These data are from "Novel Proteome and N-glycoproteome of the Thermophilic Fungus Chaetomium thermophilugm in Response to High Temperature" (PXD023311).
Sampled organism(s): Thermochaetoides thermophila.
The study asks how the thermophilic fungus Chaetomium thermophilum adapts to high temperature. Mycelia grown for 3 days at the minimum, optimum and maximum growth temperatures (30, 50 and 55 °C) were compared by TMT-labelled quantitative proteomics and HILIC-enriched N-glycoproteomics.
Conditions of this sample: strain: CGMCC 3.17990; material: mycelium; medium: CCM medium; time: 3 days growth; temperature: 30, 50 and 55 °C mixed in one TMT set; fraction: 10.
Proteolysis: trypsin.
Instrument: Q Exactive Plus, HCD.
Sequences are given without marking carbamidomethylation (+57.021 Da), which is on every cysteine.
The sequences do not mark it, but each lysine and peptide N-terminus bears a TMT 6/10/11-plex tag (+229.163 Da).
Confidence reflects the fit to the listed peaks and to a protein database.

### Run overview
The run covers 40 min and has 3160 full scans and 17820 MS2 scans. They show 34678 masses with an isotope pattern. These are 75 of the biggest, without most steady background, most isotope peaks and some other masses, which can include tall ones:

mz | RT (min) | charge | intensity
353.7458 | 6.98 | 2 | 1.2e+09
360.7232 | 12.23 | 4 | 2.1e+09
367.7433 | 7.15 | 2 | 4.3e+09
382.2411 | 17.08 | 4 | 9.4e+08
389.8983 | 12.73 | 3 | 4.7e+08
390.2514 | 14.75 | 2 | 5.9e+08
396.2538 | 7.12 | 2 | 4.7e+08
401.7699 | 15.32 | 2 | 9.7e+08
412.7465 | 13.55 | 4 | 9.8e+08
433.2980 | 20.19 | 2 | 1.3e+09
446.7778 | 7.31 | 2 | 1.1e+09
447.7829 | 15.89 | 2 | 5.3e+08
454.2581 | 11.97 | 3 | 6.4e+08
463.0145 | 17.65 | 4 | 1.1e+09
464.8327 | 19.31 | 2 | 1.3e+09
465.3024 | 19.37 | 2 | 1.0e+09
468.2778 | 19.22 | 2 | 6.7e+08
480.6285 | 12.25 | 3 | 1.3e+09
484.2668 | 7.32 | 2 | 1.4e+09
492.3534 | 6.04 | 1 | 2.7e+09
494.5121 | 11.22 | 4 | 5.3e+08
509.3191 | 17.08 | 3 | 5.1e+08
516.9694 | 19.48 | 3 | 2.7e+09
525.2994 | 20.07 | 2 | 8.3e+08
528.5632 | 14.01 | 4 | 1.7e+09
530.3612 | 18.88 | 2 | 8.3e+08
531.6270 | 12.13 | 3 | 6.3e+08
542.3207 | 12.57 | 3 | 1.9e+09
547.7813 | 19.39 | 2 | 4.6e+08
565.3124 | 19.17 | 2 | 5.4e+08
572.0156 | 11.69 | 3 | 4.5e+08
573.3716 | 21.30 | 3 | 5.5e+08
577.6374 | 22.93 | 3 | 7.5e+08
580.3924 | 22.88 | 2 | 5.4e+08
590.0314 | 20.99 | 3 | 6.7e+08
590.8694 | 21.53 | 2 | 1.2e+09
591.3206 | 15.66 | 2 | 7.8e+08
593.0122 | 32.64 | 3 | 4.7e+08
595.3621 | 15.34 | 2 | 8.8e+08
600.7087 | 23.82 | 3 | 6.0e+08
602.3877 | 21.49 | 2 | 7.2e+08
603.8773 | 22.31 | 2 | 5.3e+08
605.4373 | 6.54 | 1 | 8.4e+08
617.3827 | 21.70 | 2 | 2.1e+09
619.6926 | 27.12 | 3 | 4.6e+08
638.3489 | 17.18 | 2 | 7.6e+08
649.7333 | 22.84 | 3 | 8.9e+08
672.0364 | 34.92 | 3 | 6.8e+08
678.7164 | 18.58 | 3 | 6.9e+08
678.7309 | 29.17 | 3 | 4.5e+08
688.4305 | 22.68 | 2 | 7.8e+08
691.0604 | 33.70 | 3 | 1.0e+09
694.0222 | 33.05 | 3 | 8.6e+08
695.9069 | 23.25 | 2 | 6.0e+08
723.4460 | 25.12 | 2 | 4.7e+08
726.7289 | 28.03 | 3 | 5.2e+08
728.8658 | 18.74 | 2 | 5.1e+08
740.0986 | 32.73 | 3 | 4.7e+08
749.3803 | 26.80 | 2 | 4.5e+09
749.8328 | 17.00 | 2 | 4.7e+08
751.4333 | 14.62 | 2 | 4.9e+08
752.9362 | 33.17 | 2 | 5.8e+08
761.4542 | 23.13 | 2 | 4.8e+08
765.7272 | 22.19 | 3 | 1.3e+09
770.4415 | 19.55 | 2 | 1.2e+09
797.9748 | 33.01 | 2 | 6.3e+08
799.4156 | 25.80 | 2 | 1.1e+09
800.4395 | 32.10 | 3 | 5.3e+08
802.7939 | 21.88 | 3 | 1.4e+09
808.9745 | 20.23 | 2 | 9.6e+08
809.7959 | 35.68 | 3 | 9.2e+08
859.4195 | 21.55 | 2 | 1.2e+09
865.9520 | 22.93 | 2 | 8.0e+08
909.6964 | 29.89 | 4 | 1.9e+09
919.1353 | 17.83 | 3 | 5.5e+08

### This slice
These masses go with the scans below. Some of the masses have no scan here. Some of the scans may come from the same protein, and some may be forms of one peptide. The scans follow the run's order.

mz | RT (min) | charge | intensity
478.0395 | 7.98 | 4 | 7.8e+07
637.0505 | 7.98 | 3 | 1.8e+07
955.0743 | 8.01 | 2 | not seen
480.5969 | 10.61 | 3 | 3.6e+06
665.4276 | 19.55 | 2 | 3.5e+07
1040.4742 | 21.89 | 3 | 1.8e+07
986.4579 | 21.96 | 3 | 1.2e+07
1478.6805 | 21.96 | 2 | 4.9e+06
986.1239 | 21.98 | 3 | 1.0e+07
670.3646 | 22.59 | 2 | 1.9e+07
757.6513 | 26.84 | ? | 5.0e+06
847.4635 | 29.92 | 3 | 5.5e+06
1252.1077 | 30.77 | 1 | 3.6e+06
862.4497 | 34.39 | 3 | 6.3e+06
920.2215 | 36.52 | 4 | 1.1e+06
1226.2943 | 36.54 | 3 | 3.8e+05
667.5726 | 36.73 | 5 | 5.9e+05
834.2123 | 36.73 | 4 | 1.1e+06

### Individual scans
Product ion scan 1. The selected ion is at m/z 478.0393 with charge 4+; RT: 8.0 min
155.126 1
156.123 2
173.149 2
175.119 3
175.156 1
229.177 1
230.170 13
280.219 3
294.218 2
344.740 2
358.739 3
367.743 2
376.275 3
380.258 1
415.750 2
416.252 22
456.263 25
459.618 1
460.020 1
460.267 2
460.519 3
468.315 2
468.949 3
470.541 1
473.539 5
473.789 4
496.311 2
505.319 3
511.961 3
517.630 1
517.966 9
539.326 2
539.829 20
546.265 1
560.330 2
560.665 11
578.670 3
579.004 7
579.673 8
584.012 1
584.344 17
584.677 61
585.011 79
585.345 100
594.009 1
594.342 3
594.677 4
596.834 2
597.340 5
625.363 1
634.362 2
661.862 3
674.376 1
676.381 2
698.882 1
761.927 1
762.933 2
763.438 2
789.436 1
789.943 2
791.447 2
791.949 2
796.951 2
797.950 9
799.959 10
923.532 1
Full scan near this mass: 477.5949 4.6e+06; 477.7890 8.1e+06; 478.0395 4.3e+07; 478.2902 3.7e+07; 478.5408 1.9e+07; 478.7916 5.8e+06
What it could be: {"KEDSKEEK": 0.99}
Labelled peaks: 230.170: intact tag; 294.218: b1++; 358.739: b2++; 376.275: y1; 416.252: b3++; 468.949: b6+++; 473.539: p-H2O++++; 473.789: p-NH3++++; 496.311: y4++; 505.319: y2; 511.961: b7+++; 539.829: y5++; 597.340: y6++; 634.362: y3; 661.862: y7++

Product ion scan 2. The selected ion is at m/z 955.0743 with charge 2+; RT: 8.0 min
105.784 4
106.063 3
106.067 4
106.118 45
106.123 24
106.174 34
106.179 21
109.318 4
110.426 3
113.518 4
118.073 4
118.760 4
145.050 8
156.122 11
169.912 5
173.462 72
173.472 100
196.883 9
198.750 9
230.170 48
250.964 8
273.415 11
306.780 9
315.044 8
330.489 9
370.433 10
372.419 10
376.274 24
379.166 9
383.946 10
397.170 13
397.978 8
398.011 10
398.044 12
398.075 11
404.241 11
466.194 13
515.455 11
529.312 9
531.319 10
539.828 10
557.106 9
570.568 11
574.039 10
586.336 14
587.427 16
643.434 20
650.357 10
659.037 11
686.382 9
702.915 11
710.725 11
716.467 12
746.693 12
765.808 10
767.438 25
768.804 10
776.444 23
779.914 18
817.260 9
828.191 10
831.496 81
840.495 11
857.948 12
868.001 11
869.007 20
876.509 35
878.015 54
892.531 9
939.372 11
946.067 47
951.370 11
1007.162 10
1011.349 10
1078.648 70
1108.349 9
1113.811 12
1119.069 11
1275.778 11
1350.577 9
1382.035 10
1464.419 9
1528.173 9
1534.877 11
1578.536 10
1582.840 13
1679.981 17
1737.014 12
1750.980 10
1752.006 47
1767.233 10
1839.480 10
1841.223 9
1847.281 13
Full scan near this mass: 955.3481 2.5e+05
What it could be: {"KEDSKEEK": 0.95}
Labelled peaks: 230.170: intact tag; 376.274: y1; 531.319: y5-NH3++; 539.828: y5++; 587.427: b1; 702.915: b6++; 716.467: b2; 767.438: b7++; 831.496: b3; 946.067: p-H2O++; 1078.648: y5; 1275.778: b5

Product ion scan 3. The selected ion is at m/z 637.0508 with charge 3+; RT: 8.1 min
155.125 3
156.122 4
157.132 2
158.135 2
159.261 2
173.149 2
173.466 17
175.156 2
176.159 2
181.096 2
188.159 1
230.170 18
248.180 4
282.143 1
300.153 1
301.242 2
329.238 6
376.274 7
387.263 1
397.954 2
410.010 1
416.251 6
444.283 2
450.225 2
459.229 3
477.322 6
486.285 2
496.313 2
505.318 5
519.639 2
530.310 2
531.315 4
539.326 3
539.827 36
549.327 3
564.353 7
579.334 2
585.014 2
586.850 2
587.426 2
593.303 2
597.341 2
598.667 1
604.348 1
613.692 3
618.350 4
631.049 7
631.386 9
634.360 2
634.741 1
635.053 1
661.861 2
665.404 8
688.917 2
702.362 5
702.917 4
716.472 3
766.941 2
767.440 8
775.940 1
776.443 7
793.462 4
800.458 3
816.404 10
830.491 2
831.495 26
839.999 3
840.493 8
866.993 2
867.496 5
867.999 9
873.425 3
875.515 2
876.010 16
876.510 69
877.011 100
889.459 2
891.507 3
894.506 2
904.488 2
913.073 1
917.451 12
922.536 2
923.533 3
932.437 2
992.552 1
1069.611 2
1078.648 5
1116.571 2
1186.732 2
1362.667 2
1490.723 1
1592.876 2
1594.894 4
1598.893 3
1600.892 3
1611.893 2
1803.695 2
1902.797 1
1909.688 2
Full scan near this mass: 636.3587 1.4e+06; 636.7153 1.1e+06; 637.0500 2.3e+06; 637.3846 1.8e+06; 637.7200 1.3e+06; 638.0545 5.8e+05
The same neutral mass as scan 1, at another charge and at about the same time. The peaks in common include scan 1's b3++, y1, y2, y3, y4++, y5++, y6++ and y7++.
What it could be: {"KEDSKEEK": 0.99}
Labelled peaks: 230.170: intact tag; 376.274: y1; 416.251: b3++; 496.313: y4++; 505.318: y2; 531.315: y5-NH3++; 539.827: y5++; 587.426: b1; 597.341: y6++; 631.049: p-H2O+++; 631.386: p-H2O+++ iso1; 634.360: y3; 661.861: y7++; 702.917: b6++; 716.472: b2; 767.440: b7++; 831.495: b3; 1078.648: y5

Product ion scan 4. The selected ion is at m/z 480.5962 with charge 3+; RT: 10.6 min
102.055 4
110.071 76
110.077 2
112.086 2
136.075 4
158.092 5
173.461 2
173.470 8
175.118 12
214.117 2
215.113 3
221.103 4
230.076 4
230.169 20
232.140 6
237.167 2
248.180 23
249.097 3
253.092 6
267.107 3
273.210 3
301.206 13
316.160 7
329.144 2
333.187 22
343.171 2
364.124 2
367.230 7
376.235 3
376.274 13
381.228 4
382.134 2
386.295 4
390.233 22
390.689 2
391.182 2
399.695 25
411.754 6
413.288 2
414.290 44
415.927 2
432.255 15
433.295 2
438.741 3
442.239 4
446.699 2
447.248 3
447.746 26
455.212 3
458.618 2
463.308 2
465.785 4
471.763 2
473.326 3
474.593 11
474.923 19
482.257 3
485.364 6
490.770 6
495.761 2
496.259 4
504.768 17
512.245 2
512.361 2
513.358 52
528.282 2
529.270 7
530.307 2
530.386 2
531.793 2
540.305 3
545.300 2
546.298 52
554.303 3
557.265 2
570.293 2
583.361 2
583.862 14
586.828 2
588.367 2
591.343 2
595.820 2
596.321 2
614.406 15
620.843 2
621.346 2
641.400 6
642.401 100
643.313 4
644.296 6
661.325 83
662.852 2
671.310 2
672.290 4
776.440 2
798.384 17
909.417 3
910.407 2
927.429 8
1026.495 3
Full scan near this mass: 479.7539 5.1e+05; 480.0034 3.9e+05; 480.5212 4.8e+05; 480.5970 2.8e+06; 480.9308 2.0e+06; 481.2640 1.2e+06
What it could be: {"ALVEHDNVTGR": 0.99}
Labelled peaks: 102.055: immonium E; 110.071: immonium H; 112.086: immonium R-NH3; 158.092: y1-NH3; 175.118: y1; 214.117: NV internal; 215.113: y2-NH3; 230.076: DN internal; 230.169: intact tag; 232.140: y2; 249.097: EH-H2O internal; 253.092: HD internal; 267.107: EH internal; 273.210: a1; 301.206: b1; 316.160: y3-NH3; 329.144: DNV internal; 333.187: y3; 364.124: EHD-H2O internal; 381.228: b5-H2O++; 382.134: EHD internal; 386.295: a2; 390.233: b5++; 390.689: y7-H2O++; 391.182: y7-NH3++; 399.695: y7++; 414.290: b2; 432.255: y4; 438.741: b6-H2O++; 447.746: b6++; 455.212: y8-H2O++; 474.593: p-H2O+++; 474.923: p-NH3+++; 485.364: a3; 495.761: b7-H2O++; 496.259: b7-NH3++; 504.768: b7++; 513.358: b3; 528.282: y5-H2O; 529.270: y5-NH3; 545.300: b8-H2O++; 546.298: y5; 554.303: b8++; 570.293: y10++; 595.820: b9-H2O++; 596.321: b9-H2O++ iso1; 614.406: a4; 642.401: b4; 643.313: y6-H2O; 644.296: y6-NH3; 661.325: y6; 798.384: y7; 909.417: y8-H2O; 910.407: y8-NH3; 927.429: y8; 1026.495: y9

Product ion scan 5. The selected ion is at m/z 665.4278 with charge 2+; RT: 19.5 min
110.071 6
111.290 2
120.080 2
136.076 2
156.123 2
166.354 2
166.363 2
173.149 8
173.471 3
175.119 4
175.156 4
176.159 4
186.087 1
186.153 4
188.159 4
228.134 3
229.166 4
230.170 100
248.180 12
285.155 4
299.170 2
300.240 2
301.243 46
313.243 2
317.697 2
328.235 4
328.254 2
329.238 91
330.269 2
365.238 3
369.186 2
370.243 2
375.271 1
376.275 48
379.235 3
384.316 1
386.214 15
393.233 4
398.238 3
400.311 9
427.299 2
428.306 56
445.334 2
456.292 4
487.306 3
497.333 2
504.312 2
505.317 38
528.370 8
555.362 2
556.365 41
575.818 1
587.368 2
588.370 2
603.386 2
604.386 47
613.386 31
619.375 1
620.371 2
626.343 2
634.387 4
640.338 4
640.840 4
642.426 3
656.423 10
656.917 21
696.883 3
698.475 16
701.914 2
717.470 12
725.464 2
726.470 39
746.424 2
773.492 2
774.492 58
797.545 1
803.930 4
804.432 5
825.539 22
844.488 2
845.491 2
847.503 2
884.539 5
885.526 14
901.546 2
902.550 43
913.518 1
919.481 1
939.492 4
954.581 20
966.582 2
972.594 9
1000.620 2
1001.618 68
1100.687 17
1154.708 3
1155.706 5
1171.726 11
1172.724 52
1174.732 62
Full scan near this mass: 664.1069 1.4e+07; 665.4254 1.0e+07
What it could be: {"VVQGIVEK": 0.99}
Labelled peaks: 186.087: QG internal; 228.134: VQ internal; 230.170: intact tag; 285.155: VQG internal; 299.170: QGI internal; 301.243: a1; 329.238: b1; 376.275: y1; 379.235: y5-NH3++; 398.238: VQGI internal; 400.311: a2; 428.306: b2; 487.306: y2-H2O; 505.317: y2; 528.370: a3; 556.365: b3; 604.386: y3; 613.386: b4; 656.423: p-H2O++; 656.917: p-NH3++; 698.475: a5; 717.470: y4; 726.470: b5; 774.492: y5; 797.545: a6; 825.539: b6; 884.539: y6-H2O; 885.526: y6-NH3; 902.550: y6; 954.581: b7; 1001.618: y7

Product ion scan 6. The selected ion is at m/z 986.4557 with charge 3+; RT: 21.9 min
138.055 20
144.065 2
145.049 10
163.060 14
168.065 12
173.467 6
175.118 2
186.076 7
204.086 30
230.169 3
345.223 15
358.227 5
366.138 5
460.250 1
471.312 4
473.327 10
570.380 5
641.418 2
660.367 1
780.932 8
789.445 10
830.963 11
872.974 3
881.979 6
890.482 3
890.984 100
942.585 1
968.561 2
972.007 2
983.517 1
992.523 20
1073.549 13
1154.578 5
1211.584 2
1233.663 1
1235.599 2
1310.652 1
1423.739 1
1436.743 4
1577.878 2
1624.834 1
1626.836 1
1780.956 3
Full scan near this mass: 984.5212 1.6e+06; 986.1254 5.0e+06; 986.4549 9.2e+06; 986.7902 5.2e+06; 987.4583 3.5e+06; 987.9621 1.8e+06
What it could be: {"QLVAN(HexNAc2Hex6)YSIDGLR as its M+1 isotope": 0.90}
Labelled peaks: 138.055: ox HexNAc fragment; 144.065: ox HexNAc fragment; 168.065: ox HexNAc-2H2O; 175.118: y1; 186.076: ox HexNAc-H2O; 204.086: ox HexNAc; 230.169: intact tag; 345.223: y3; 358.227: b1; 366.138: ox HexHexNAc; 460.250: y4; 471.312: b2; 570.380: b3; 641.418: b4; 660.367: y6; 789.445: Y0++; 890.984: Y1++; 992.523: Y2++; 1073.549: Y3++; 1154.578: Y4++; 1233.663: b9; 1235.599: Y5++; 1577.878: Y0; 1780.956: Y1

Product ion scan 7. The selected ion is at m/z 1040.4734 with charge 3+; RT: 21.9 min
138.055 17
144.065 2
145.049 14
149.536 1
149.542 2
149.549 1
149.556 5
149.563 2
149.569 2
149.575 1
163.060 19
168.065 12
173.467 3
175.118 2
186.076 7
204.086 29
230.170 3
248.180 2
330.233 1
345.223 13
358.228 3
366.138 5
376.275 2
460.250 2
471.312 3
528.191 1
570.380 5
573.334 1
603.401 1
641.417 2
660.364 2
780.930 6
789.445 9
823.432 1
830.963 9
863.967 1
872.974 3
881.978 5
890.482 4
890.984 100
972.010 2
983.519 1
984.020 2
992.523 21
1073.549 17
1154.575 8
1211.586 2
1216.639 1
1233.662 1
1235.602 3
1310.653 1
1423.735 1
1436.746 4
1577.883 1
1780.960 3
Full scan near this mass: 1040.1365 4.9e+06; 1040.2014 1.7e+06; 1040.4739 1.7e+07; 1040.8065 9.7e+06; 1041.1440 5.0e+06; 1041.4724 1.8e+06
What it could be: {"QLVAN(HexNAc2Hex7)YSIDGLR as its M+1 isotope": 0.90}
Labelled peaks: 138.055: ox HexNAc fragment; 144.065: ox HexNAc fragment; 168.065: ox HexNAc-2H2O; 175.118: y1; 186.076: ox HexNAc-H2O; 204.086: ox HexNAc; 230.170: intact tag; 330.233: a1; 345.223: y3; 358.228: b1; 366.138: ox HexHexNAc; 460.250: y4; 471.312: b2; 528.191: ox Hex2HexNAc; 570.380: b3; 573.334: y5; 641.417: b4; 660.364: y6; 789.445: Y0++; 823.432: y7; 890.984: Y1++; 992.523: Y2++; 1073.549: Y3++; 1154.575: Y4++; 1216.639: b9-NH3; 1233.662: b9; 1235.602: Y5++; 1577.883: Y0; 1780.960: Y1

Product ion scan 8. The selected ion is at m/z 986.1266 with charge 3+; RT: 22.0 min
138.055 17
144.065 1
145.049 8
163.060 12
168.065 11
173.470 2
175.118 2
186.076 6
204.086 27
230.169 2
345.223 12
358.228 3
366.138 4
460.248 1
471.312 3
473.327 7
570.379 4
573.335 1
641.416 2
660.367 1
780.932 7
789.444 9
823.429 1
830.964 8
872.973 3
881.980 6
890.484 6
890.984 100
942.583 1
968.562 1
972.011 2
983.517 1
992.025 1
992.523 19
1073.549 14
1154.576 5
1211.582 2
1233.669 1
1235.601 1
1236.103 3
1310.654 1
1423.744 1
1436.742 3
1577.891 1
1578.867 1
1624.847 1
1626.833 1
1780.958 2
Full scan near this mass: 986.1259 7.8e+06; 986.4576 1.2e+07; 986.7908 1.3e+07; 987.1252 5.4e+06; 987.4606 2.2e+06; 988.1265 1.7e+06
What it could be: {"QLVAN(HexNAc2Hex6)YSIDGLR": 0.90}
Labelled peaks: 138.055: ox HexNAc fragment; 144.065: ox HexNAc fragment; 168.065: ox HexNAc-2H2O; 175.118: y1; 186.076: ox HexNAc-H2O; 204.086: ox HexNAc; 230.169: intact tag; 345.223: y3; 358.228: b1; 366.138: ox HexHexNAc; 460.248: y4; 471.312: b2; 570.379: b3; 573.335: y5; 641.416: b4; 660.367: y6; 789.444: Y0++; 823.429: y7; 890.984: Y1++; 992.523: Y2++; 1073.549: Y3++; 1154.576: Y4++; 1233.669: b9; 1235.601: Y5++; 1236.103: Y5++ iso1; 1577.891: Y0; 1780.958: Y1

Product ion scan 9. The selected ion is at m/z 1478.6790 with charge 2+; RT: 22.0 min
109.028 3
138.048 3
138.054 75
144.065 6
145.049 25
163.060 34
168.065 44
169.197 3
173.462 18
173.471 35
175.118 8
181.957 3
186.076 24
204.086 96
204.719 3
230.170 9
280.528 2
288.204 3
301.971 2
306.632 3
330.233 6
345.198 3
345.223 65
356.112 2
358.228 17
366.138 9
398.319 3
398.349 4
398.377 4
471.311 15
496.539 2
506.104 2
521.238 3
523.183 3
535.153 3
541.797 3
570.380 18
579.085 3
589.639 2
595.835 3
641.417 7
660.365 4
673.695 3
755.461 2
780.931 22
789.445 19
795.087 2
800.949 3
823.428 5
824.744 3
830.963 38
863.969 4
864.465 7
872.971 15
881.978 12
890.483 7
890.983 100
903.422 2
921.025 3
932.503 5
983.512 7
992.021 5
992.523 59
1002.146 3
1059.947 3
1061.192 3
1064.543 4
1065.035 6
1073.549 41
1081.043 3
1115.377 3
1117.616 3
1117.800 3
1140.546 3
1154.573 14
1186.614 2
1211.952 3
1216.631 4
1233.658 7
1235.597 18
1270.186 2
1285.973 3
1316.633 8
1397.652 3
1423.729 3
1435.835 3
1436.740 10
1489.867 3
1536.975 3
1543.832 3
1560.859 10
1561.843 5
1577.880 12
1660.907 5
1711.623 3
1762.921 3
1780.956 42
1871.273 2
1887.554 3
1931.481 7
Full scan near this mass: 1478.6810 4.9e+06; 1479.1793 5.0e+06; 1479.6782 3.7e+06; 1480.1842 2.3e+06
What it could be: {"QLVAN(HexNAc2Hex6)YSIDGLR": 0.90}
Labelled peaks: 138.054: ox HexNAc fragment; 144.065: ox HexNAc fragment; 168.065: ox HexNAc-2H2O; 175.118: y1; 186.076: ox HexNAc-H2O; 204.086: ox HexNAc; 230.170: intact tag; 288.204: y2; 330.233: a1; 345.223: y3; 358.228: b1; 366.138: ox HexHexNAc; 471.311: b2; 570.380: b3; 641.417: b4; 660.365: y6; 755.461: b5; 789.445: Y0++; 823.428: y7; 890.983: Y1++; 992.523: Y2++; 1073.549: Y3++; 1154.573: Y4++; 1216.631: b9-NH3; 1233.658: b9; 1235.597: Y5++; 1577.880: Y0; 1780.956: Y1

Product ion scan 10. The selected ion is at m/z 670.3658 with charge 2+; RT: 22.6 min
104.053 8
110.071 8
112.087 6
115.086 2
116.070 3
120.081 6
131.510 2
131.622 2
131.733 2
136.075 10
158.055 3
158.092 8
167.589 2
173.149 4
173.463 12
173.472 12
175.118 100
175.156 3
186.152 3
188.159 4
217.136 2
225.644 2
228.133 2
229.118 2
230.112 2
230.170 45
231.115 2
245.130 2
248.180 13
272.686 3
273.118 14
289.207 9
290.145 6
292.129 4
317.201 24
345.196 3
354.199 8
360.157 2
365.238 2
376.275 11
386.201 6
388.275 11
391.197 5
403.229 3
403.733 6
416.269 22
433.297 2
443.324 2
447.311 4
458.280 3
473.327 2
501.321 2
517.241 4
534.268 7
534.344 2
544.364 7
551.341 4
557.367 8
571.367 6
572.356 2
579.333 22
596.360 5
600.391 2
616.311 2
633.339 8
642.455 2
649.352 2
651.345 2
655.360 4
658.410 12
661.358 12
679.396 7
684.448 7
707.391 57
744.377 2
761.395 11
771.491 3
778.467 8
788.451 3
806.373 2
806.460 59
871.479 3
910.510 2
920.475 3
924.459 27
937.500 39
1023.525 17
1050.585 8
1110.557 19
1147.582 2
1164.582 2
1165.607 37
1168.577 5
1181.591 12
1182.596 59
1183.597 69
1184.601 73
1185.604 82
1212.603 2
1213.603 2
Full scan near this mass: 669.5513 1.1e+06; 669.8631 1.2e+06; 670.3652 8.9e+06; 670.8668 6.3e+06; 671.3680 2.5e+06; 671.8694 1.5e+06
What it could be: {"SVYQVMIDR": 0.99}
Labelled peaks: 104.053: immonium M; 112.087: immonium R-NH3; 136.075: immonium Y; 158.092: y1-NH3; 175.118: y1; 217.136: MI-CO internal; 228.133: QV internal; 229.118: ID internal; 230.170: intact tag; 231.115: VM internal; 245.130: MI internal; 273.118: y2-NH3; 289.207: a1; 290.145: y2; 292.129: YQ internal; 317.201: b1; 360.157: MID internal; 386.201: y3-NH3; 388.275: a2; 391.197: VYQ internal; 403.229: y3; 416.269: b2; 517.241: y4-NH3; 534.268: y4; 551.341: a3; 579.333: b3; 616.311: y5-NH3; 633.339: y5; 661.358: p-H2O++; 679.396: a4; 707.391: b4; 761.395: y6; 778.467: a5; 788.451: b5-H2O; 806.460: b5; 920.475: b6-NH3; 924.459: y7; 937.500: b6; 1023.525: y8; 1050.585: b7; 1165.607: b8

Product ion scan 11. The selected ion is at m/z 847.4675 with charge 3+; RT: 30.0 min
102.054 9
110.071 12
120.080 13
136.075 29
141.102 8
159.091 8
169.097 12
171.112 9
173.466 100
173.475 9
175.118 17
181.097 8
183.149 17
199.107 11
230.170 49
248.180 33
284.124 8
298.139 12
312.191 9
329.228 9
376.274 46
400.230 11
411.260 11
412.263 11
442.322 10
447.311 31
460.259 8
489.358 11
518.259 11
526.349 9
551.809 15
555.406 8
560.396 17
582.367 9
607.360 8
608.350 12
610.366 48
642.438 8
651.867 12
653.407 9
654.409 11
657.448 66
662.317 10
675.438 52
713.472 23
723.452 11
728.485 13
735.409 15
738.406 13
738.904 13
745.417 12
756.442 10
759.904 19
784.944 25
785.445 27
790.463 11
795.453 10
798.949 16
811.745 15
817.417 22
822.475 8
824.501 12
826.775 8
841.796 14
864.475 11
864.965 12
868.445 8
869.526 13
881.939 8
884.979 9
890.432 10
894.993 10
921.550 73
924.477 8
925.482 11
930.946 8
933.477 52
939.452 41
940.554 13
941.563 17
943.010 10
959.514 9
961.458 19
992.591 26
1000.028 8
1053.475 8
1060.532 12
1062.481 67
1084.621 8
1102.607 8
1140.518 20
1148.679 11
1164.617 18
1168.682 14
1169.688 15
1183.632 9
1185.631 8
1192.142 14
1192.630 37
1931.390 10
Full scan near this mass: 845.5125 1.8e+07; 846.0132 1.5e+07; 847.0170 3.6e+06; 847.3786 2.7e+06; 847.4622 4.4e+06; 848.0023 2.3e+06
What it could be: {"TESDEVVKEFQN(deam)WIK": 0.75, "other": 0.25}
Labelled peaks: 102.054: immonium E; 120.080: immonium F; 159.091: immonium W; 230.170: intact tag; 376.274: y1; 460.259: b2; 489.358: y2; 662.317: b4; 675.438: y3; 738.406: b9++; 738.904: b9++ iso1; 790.463: y4; 841.796: p-NH3+++; 890.432: b6; 924.477: b12-H2O++; 933.477: b12++

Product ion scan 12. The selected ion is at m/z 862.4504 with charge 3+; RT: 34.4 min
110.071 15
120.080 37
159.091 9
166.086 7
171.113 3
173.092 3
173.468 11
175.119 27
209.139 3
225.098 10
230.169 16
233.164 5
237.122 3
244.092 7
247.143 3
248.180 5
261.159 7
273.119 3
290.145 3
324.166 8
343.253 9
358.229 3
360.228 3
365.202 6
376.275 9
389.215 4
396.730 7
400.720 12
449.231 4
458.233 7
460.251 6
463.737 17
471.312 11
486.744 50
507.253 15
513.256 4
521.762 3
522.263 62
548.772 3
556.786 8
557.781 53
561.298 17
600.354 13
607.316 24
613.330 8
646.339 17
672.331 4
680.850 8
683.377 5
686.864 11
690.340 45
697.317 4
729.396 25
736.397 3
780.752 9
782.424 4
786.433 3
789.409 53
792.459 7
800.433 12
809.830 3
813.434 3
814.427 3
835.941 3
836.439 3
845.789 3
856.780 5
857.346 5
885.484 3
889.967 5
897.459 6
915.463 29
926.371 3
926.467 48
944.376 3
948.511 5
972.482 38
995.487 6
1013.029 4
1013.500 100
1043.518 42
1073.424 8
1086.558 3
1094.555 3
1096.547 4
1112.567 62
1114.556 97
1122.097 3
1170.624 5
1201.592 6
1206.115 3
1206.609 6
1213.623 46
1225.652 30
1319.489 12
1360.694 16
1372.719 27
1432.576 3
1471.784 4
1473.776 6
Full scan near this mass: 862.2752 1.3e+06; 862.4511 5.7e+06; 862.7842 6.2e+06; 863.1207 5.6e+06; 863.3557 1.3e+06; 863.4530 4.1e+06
What it could be: {"LQEEADGAAVFLVSHVETAVDR": 0.99}
Labelled peaks: 110.071: immonium H; 120.080: immonium F; 171.113: AV internal; 173.092: TA internal; 175.119: y1; 225.098: SH internal; 230.169: intact tag; 233.164: FL-CO internal; 244.092: ADG internal; 247.143: VF internal; 261.159: FL internal; 273.119: y2-NH3; 290.145: y2; 324.166: VSH internal; 343.253: b1; 360.228: VFL internal; 389.215: y3; 460.251: y4; 463.737: y8++; 471.312: b2; 507.253: y9++; 556.786: y10++; 561.298: y5; 600.354: b3; 613.330: y11++; 672.331: y6-H2O; 686.864: y12++; 690.340: y6; 729.396: b4; 736.397: y13++; 782.424: b5-H2O; 789.409: y7; 800.433: b5; 835.941: y16++; 836.439: y16++ iso1; 856.780: p-NH3+++; 889.967: b15-H2O++; 915.463: b6; 926.467: y8; 948.511: b16++; 972.482: b7; 995.487: y9-H2O; 1013.029: b17++; 1013.500: y9; 1043.518: b8; 1086.558: a9; 1094.555: y10-H2O; 1096.547: b9-H2O; 1112.567: y10; 1114.556: b9; 1206.115: b21++; 1206.609: b21++ iso1; 1213.623: b10; 1225.652: y11; 1360.694: b11; 1372.719: y12; 1471.784: y13; 1473.776: b12

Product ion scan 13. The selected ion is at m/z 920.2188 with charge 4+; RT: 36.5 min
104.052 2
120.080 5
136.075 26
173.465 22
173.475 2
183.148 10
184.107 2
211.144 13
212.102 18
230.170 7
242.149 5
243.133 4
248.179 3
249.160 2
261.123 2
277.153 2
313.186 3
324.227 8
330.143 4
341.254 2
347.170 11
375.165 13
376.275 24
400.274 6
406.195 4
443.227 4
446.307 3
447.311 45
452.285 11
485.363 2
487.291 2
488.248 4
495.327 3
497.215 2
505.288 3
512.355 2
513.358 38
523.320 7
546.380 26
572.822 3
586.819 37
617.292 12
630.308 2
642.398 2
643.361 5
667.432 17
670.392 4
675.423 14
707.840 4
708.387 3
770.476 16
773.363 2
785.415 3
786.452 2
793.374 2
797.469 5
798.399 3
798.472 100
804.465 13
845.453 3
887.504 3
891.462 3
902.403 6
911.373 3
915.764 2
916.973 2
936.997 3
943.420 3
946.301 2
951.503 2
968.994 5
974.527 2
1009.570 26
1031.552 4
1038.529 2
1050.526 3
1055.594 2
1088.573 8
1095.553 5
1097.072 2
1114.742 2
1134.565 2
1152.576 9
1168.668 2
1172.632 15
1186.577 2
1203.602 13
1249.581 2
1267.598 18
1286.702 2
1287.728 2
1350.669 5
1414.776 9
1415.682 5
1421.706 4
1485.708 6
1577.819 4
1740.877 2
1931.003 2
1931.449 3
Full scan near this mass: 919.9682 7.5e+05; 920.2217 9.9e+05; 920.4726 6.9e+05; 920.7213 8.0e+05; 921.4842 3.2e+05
What it could be: {"GLLPGMPNYLEYYPLLQAFN(deam)GGSM(ox)EEVAK as its M+1 isotope": 0.90}
Labelled peaks: 104.052: immonium M; 120.080: immonium F; 136.075: immonium Y; 183.148: LP-CO internal; 184.107: PN-CO internal; 211.144: LP internal; 212.102: PN internal; 230.170: intact tag; 242.149: LQ internal; 243.133: LE internal; 249.160: YL-CO internal; 261.123: YP internal; 277.153: YL internal; 313.186: LQA internal; 324.227: LLP internal; 347.170: QAF internal; 375.165: PNY internal; 376.275: y1; 400.274: b2; 406.195: YLE internal; 447.311: y2; 452.285: PLLQ internal; 485.363: a3; 487.291: YPLL internal; 488.248: PNYL internal; 497.215: PGMPN internal; 513.358: b3; 523.320: PLLQA internal; 546.380: y3; 617.292: PNYLE internal; 667.432: b5; 670.392: PLLQAF internal; 675.423: y4; 707.840: y11++; 770.476: a6; 786.452: y5-H2O; 798.472: b6; 804.465: y5; 887.504: y6-CH4SO; 936.997: y16-CH4SO++; 951.503: y6; 968.994: y16++; 974.527: y7-CH4SO; 1009.570: b8; 1031.552: y8-CH4SO; 1038.529: y7; 1050.526: y17++; 1088.573: y9-CH4SO; 1095.553: y8; 1134.565: y9-H2O; 1152.576: y9; 1172.632: b9; 1203.602: y10-CH4SO; 1249.581: y10-H2O; 1267.598: y10; 1350.669: y11-CH4SO; 1421.706: y12-CH4SO; 1485.708: y12; 1577.819: b12; 1740.877: b13

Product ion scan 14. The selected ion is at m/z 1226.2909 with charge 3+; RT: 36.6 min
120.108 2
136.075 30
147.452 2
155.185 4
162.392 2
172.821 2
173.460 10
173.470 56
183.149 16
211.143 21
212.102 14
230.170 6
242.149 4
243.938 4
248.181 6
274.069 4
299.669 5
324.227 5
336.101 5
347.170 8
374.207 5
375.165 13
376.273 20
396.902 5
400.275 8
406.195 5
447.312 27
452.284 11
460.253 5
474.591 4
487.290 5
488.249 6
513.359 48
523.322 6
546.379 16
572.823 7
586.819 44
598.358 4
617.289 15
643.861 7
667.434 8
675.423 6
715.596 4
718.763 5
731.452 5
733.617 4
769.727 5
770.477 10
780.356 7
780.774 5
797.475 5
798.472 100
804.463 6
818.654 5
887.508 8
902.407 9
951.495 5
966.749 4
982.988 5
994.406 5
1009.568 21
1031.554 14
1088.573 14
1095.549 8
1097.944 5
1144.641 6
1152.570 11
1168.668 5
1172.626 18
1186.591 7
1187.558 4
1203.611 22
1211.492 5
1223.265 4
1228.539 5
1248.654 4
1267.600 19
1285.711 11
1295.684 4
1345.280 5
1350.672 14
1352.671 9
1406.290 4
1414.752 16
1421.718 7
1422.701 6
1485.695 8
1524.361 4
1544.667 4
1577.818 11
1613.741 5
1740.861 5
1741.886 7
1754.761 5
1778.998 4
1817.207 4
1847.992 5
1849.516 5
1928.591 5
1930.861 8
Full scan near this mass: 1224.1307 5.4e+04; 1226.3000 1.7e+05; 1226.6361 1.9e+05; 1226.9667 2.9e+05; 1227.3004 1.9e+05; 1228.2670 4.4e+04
What it could be: {"GLLPGMPNYLEYYPLLQAFN(deam)GGSM(ox)EEVAK": 0.90}
Labelled peaks: 136.075: immonium Y; 183.149: LP-CO internal; 211.143: LP internal; 212.102: PN internal; 230.170: intact tag; 242.149: LQ internal; 324.227: LLP internal; 347.170: QAF internal; 374.207: YPL internal; 375.165: PNY internal; 376.273: y1; 400.275: b2; 406.195: YLE internal; 447.312: y2; 452.284: PLLQ internal; 460.253: LQAF internal; 487.290: YPLL internal; 488.249: PNYL internal; 513.359: b3; 523.322: PLLQA internal; 546.379: y3; 617.289: PNYLE internal; 667.434: b5; 675.423: y4; 770.477: a6; 780.356: PNYLEY internal; 798.472: b6; 804.463: y5; 951.495: y6; 1009.568: b8; 1031.554: y8-CH4SO; 1088.573: y9-CH4SO; 1095.549: y8; 1152.570: y9; 1172.626: b9; 1187.558: y19-H2O++; 1267.600: y10; 1285.711: b10; 1350.672: y11-CH4SO; 1414.752: b11; 1485.695: y12; 1577.818: b12; 1740.861: b13

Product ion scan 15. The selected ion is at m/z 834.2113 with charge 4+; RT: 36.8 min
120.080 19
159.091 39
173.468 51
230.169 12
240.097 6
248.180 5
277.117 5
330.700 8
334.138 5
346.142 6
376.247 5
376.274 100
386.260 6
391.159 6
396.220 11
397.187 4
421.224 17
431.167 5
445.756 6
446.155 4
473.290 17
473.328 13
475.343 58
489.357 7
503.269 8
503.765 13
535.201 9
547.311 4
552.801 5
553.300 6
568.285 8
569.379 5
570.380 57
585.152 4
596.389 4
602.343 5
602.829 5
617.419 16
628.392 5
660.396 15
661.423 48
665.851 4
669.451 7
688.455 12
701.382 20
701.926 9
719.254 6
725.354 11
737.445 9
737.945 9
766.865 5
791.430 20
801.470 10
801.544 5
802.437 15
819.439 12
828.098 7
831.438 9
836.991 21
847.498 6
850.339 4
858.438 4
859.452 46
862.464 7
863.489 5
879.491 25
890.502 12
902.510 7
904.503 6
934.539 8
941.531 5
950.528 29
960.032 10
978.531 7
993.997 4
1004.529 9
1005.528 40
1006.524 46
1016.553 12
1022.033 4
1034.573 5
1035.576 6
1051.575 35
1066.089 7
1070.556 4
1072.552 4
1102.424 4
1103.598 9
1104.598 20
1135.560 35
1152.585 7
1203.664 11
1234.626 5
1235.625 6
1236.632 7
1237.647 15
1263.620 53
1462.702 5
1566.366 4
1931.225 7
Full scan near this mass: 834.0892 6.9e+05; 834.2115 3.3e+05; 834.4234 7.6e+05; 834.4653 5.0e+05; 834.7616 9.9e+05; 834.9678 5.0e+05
What it could be: {"GM(ox)LLMVDVVVNNMAQAFDNKVPPK": 0.99}
Labelled peaks: 120.080: immonium F; 230.169: intact tag; 334.138: AFD internal; 346.142: MVD internal; 376.274: y1; 431.167: NNMA internal; 473.328: y2; 547.311: b3; 570.380: y3; 628.392: y7++; 660.396: b4; 669.451: y4; 701.926: y8++; 737.445: y9++; 737.945: y9++ iso1; 791.430: b5; 801.470: y10++; 836.991: y11++; 890.502: b6; 902.510: y12++; 941.531: b7-CH4SO; 950.528: y13-H2O++; 1005.528: b7; 1006.524: b7 iso1; 1016.553: y14++; 1066.089: y15++; 1104.598: b8; 1203.664: b9

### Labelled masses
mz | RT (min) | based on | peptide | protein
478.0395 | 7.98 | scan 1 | KEDSKEEK | thioredoxin-dependent peroxiredoxin (G0SEF1)
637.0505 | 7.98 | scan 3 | KEDSKEEK | thioredoxin-dependent peroxiredoxin (G0SEF1)
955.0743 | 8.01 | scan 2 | KEDSKEEK | thioredoxin-dependent peroxiredoxin (G0SEF1)
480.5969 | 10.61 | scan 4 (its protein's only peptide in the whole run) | ALVEHDNVTGR | non-specific serine/threonine protein kinase (G0RYL3) (rests on one peptide)
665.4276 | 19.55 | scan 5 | VVQGIVEK | thioredoxin-dependent peroxiredoxin (G0SEF1)
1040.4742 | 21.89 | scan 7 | QLVAN(HexNAc2Hex7)YSIDGLR as its M+1 isotope | alpha-amylase (G0S3D9)
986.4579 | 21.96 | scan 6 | QLVAN(HexNAc2Hex6)YSIDGLR as its M+1 isotope | alpha-amylase (G0S3D9)
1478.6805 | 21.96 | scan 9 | QLVAN(HexNAc2Hex6)YSIDGLR | alpha-amylase (G0S3D9)
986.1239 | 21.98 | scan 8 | QLVAN(HexNAc2Hex6)YSIDGLR | alpha-amylase (G0S3D9)
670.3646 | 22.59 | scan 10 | SVYQVMIDR | alpha-amylase (G0S3D9)
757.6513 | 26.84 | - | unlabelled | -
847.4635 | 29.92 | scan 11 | TESDEVVKEFQN(deam)WIK (uncertain) | alpha-amylase (G0S3D9), if the peptide is right
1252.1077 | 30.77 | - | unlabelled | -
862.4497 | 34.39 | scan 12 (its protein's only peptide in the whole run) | LQEEADGAAVFLVSHVETAVDR | RAD50-interacting protein 1 (G0S279) (rests on one peptide)
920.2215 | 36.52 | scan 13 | GLLPGMPNYLEYYPLLQAFN(deam)GGSM(ox)EEVAK as its M+1 isotope | alpha-amylase (G0S3D9)
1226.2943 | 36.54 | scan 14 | GLLPGMPNYLEYYPLLQAFN(deam)GGSM(ox)EEVAK | alpha-amylase (G0S3D9)
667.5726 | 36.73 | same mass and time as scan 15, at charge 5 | GM(ox)LLMVDVVVNNMAQAFDNKVPPK | alpha-amylase (G0S3D9)
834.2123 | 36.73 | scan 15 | GM(ox)LLMVDVVVNNMAQAFDNKVPPK | alpha-amylase (G0S3D9)

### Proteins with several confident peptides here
- Scans 1, 2, 3 and 5: 2 peptides of thioredoxin-dependent peroxiredoxin (CTHT_0063520, G0SEF1, Chaetomium thermophilum). These scans cover residues 209-216 and 239-246 of its 287 residues.
- Scans 6, 7, 8, 9, 10, 13, 14 and 15: 4 peptides of alpha-amylase (CTHT_0020660, G0S3D9, Chaetomium thermophilum). These scans cover residues 32-40, 131-154, 216-227 and 269-297 of its 533 residues. Scan 11 may belong here too.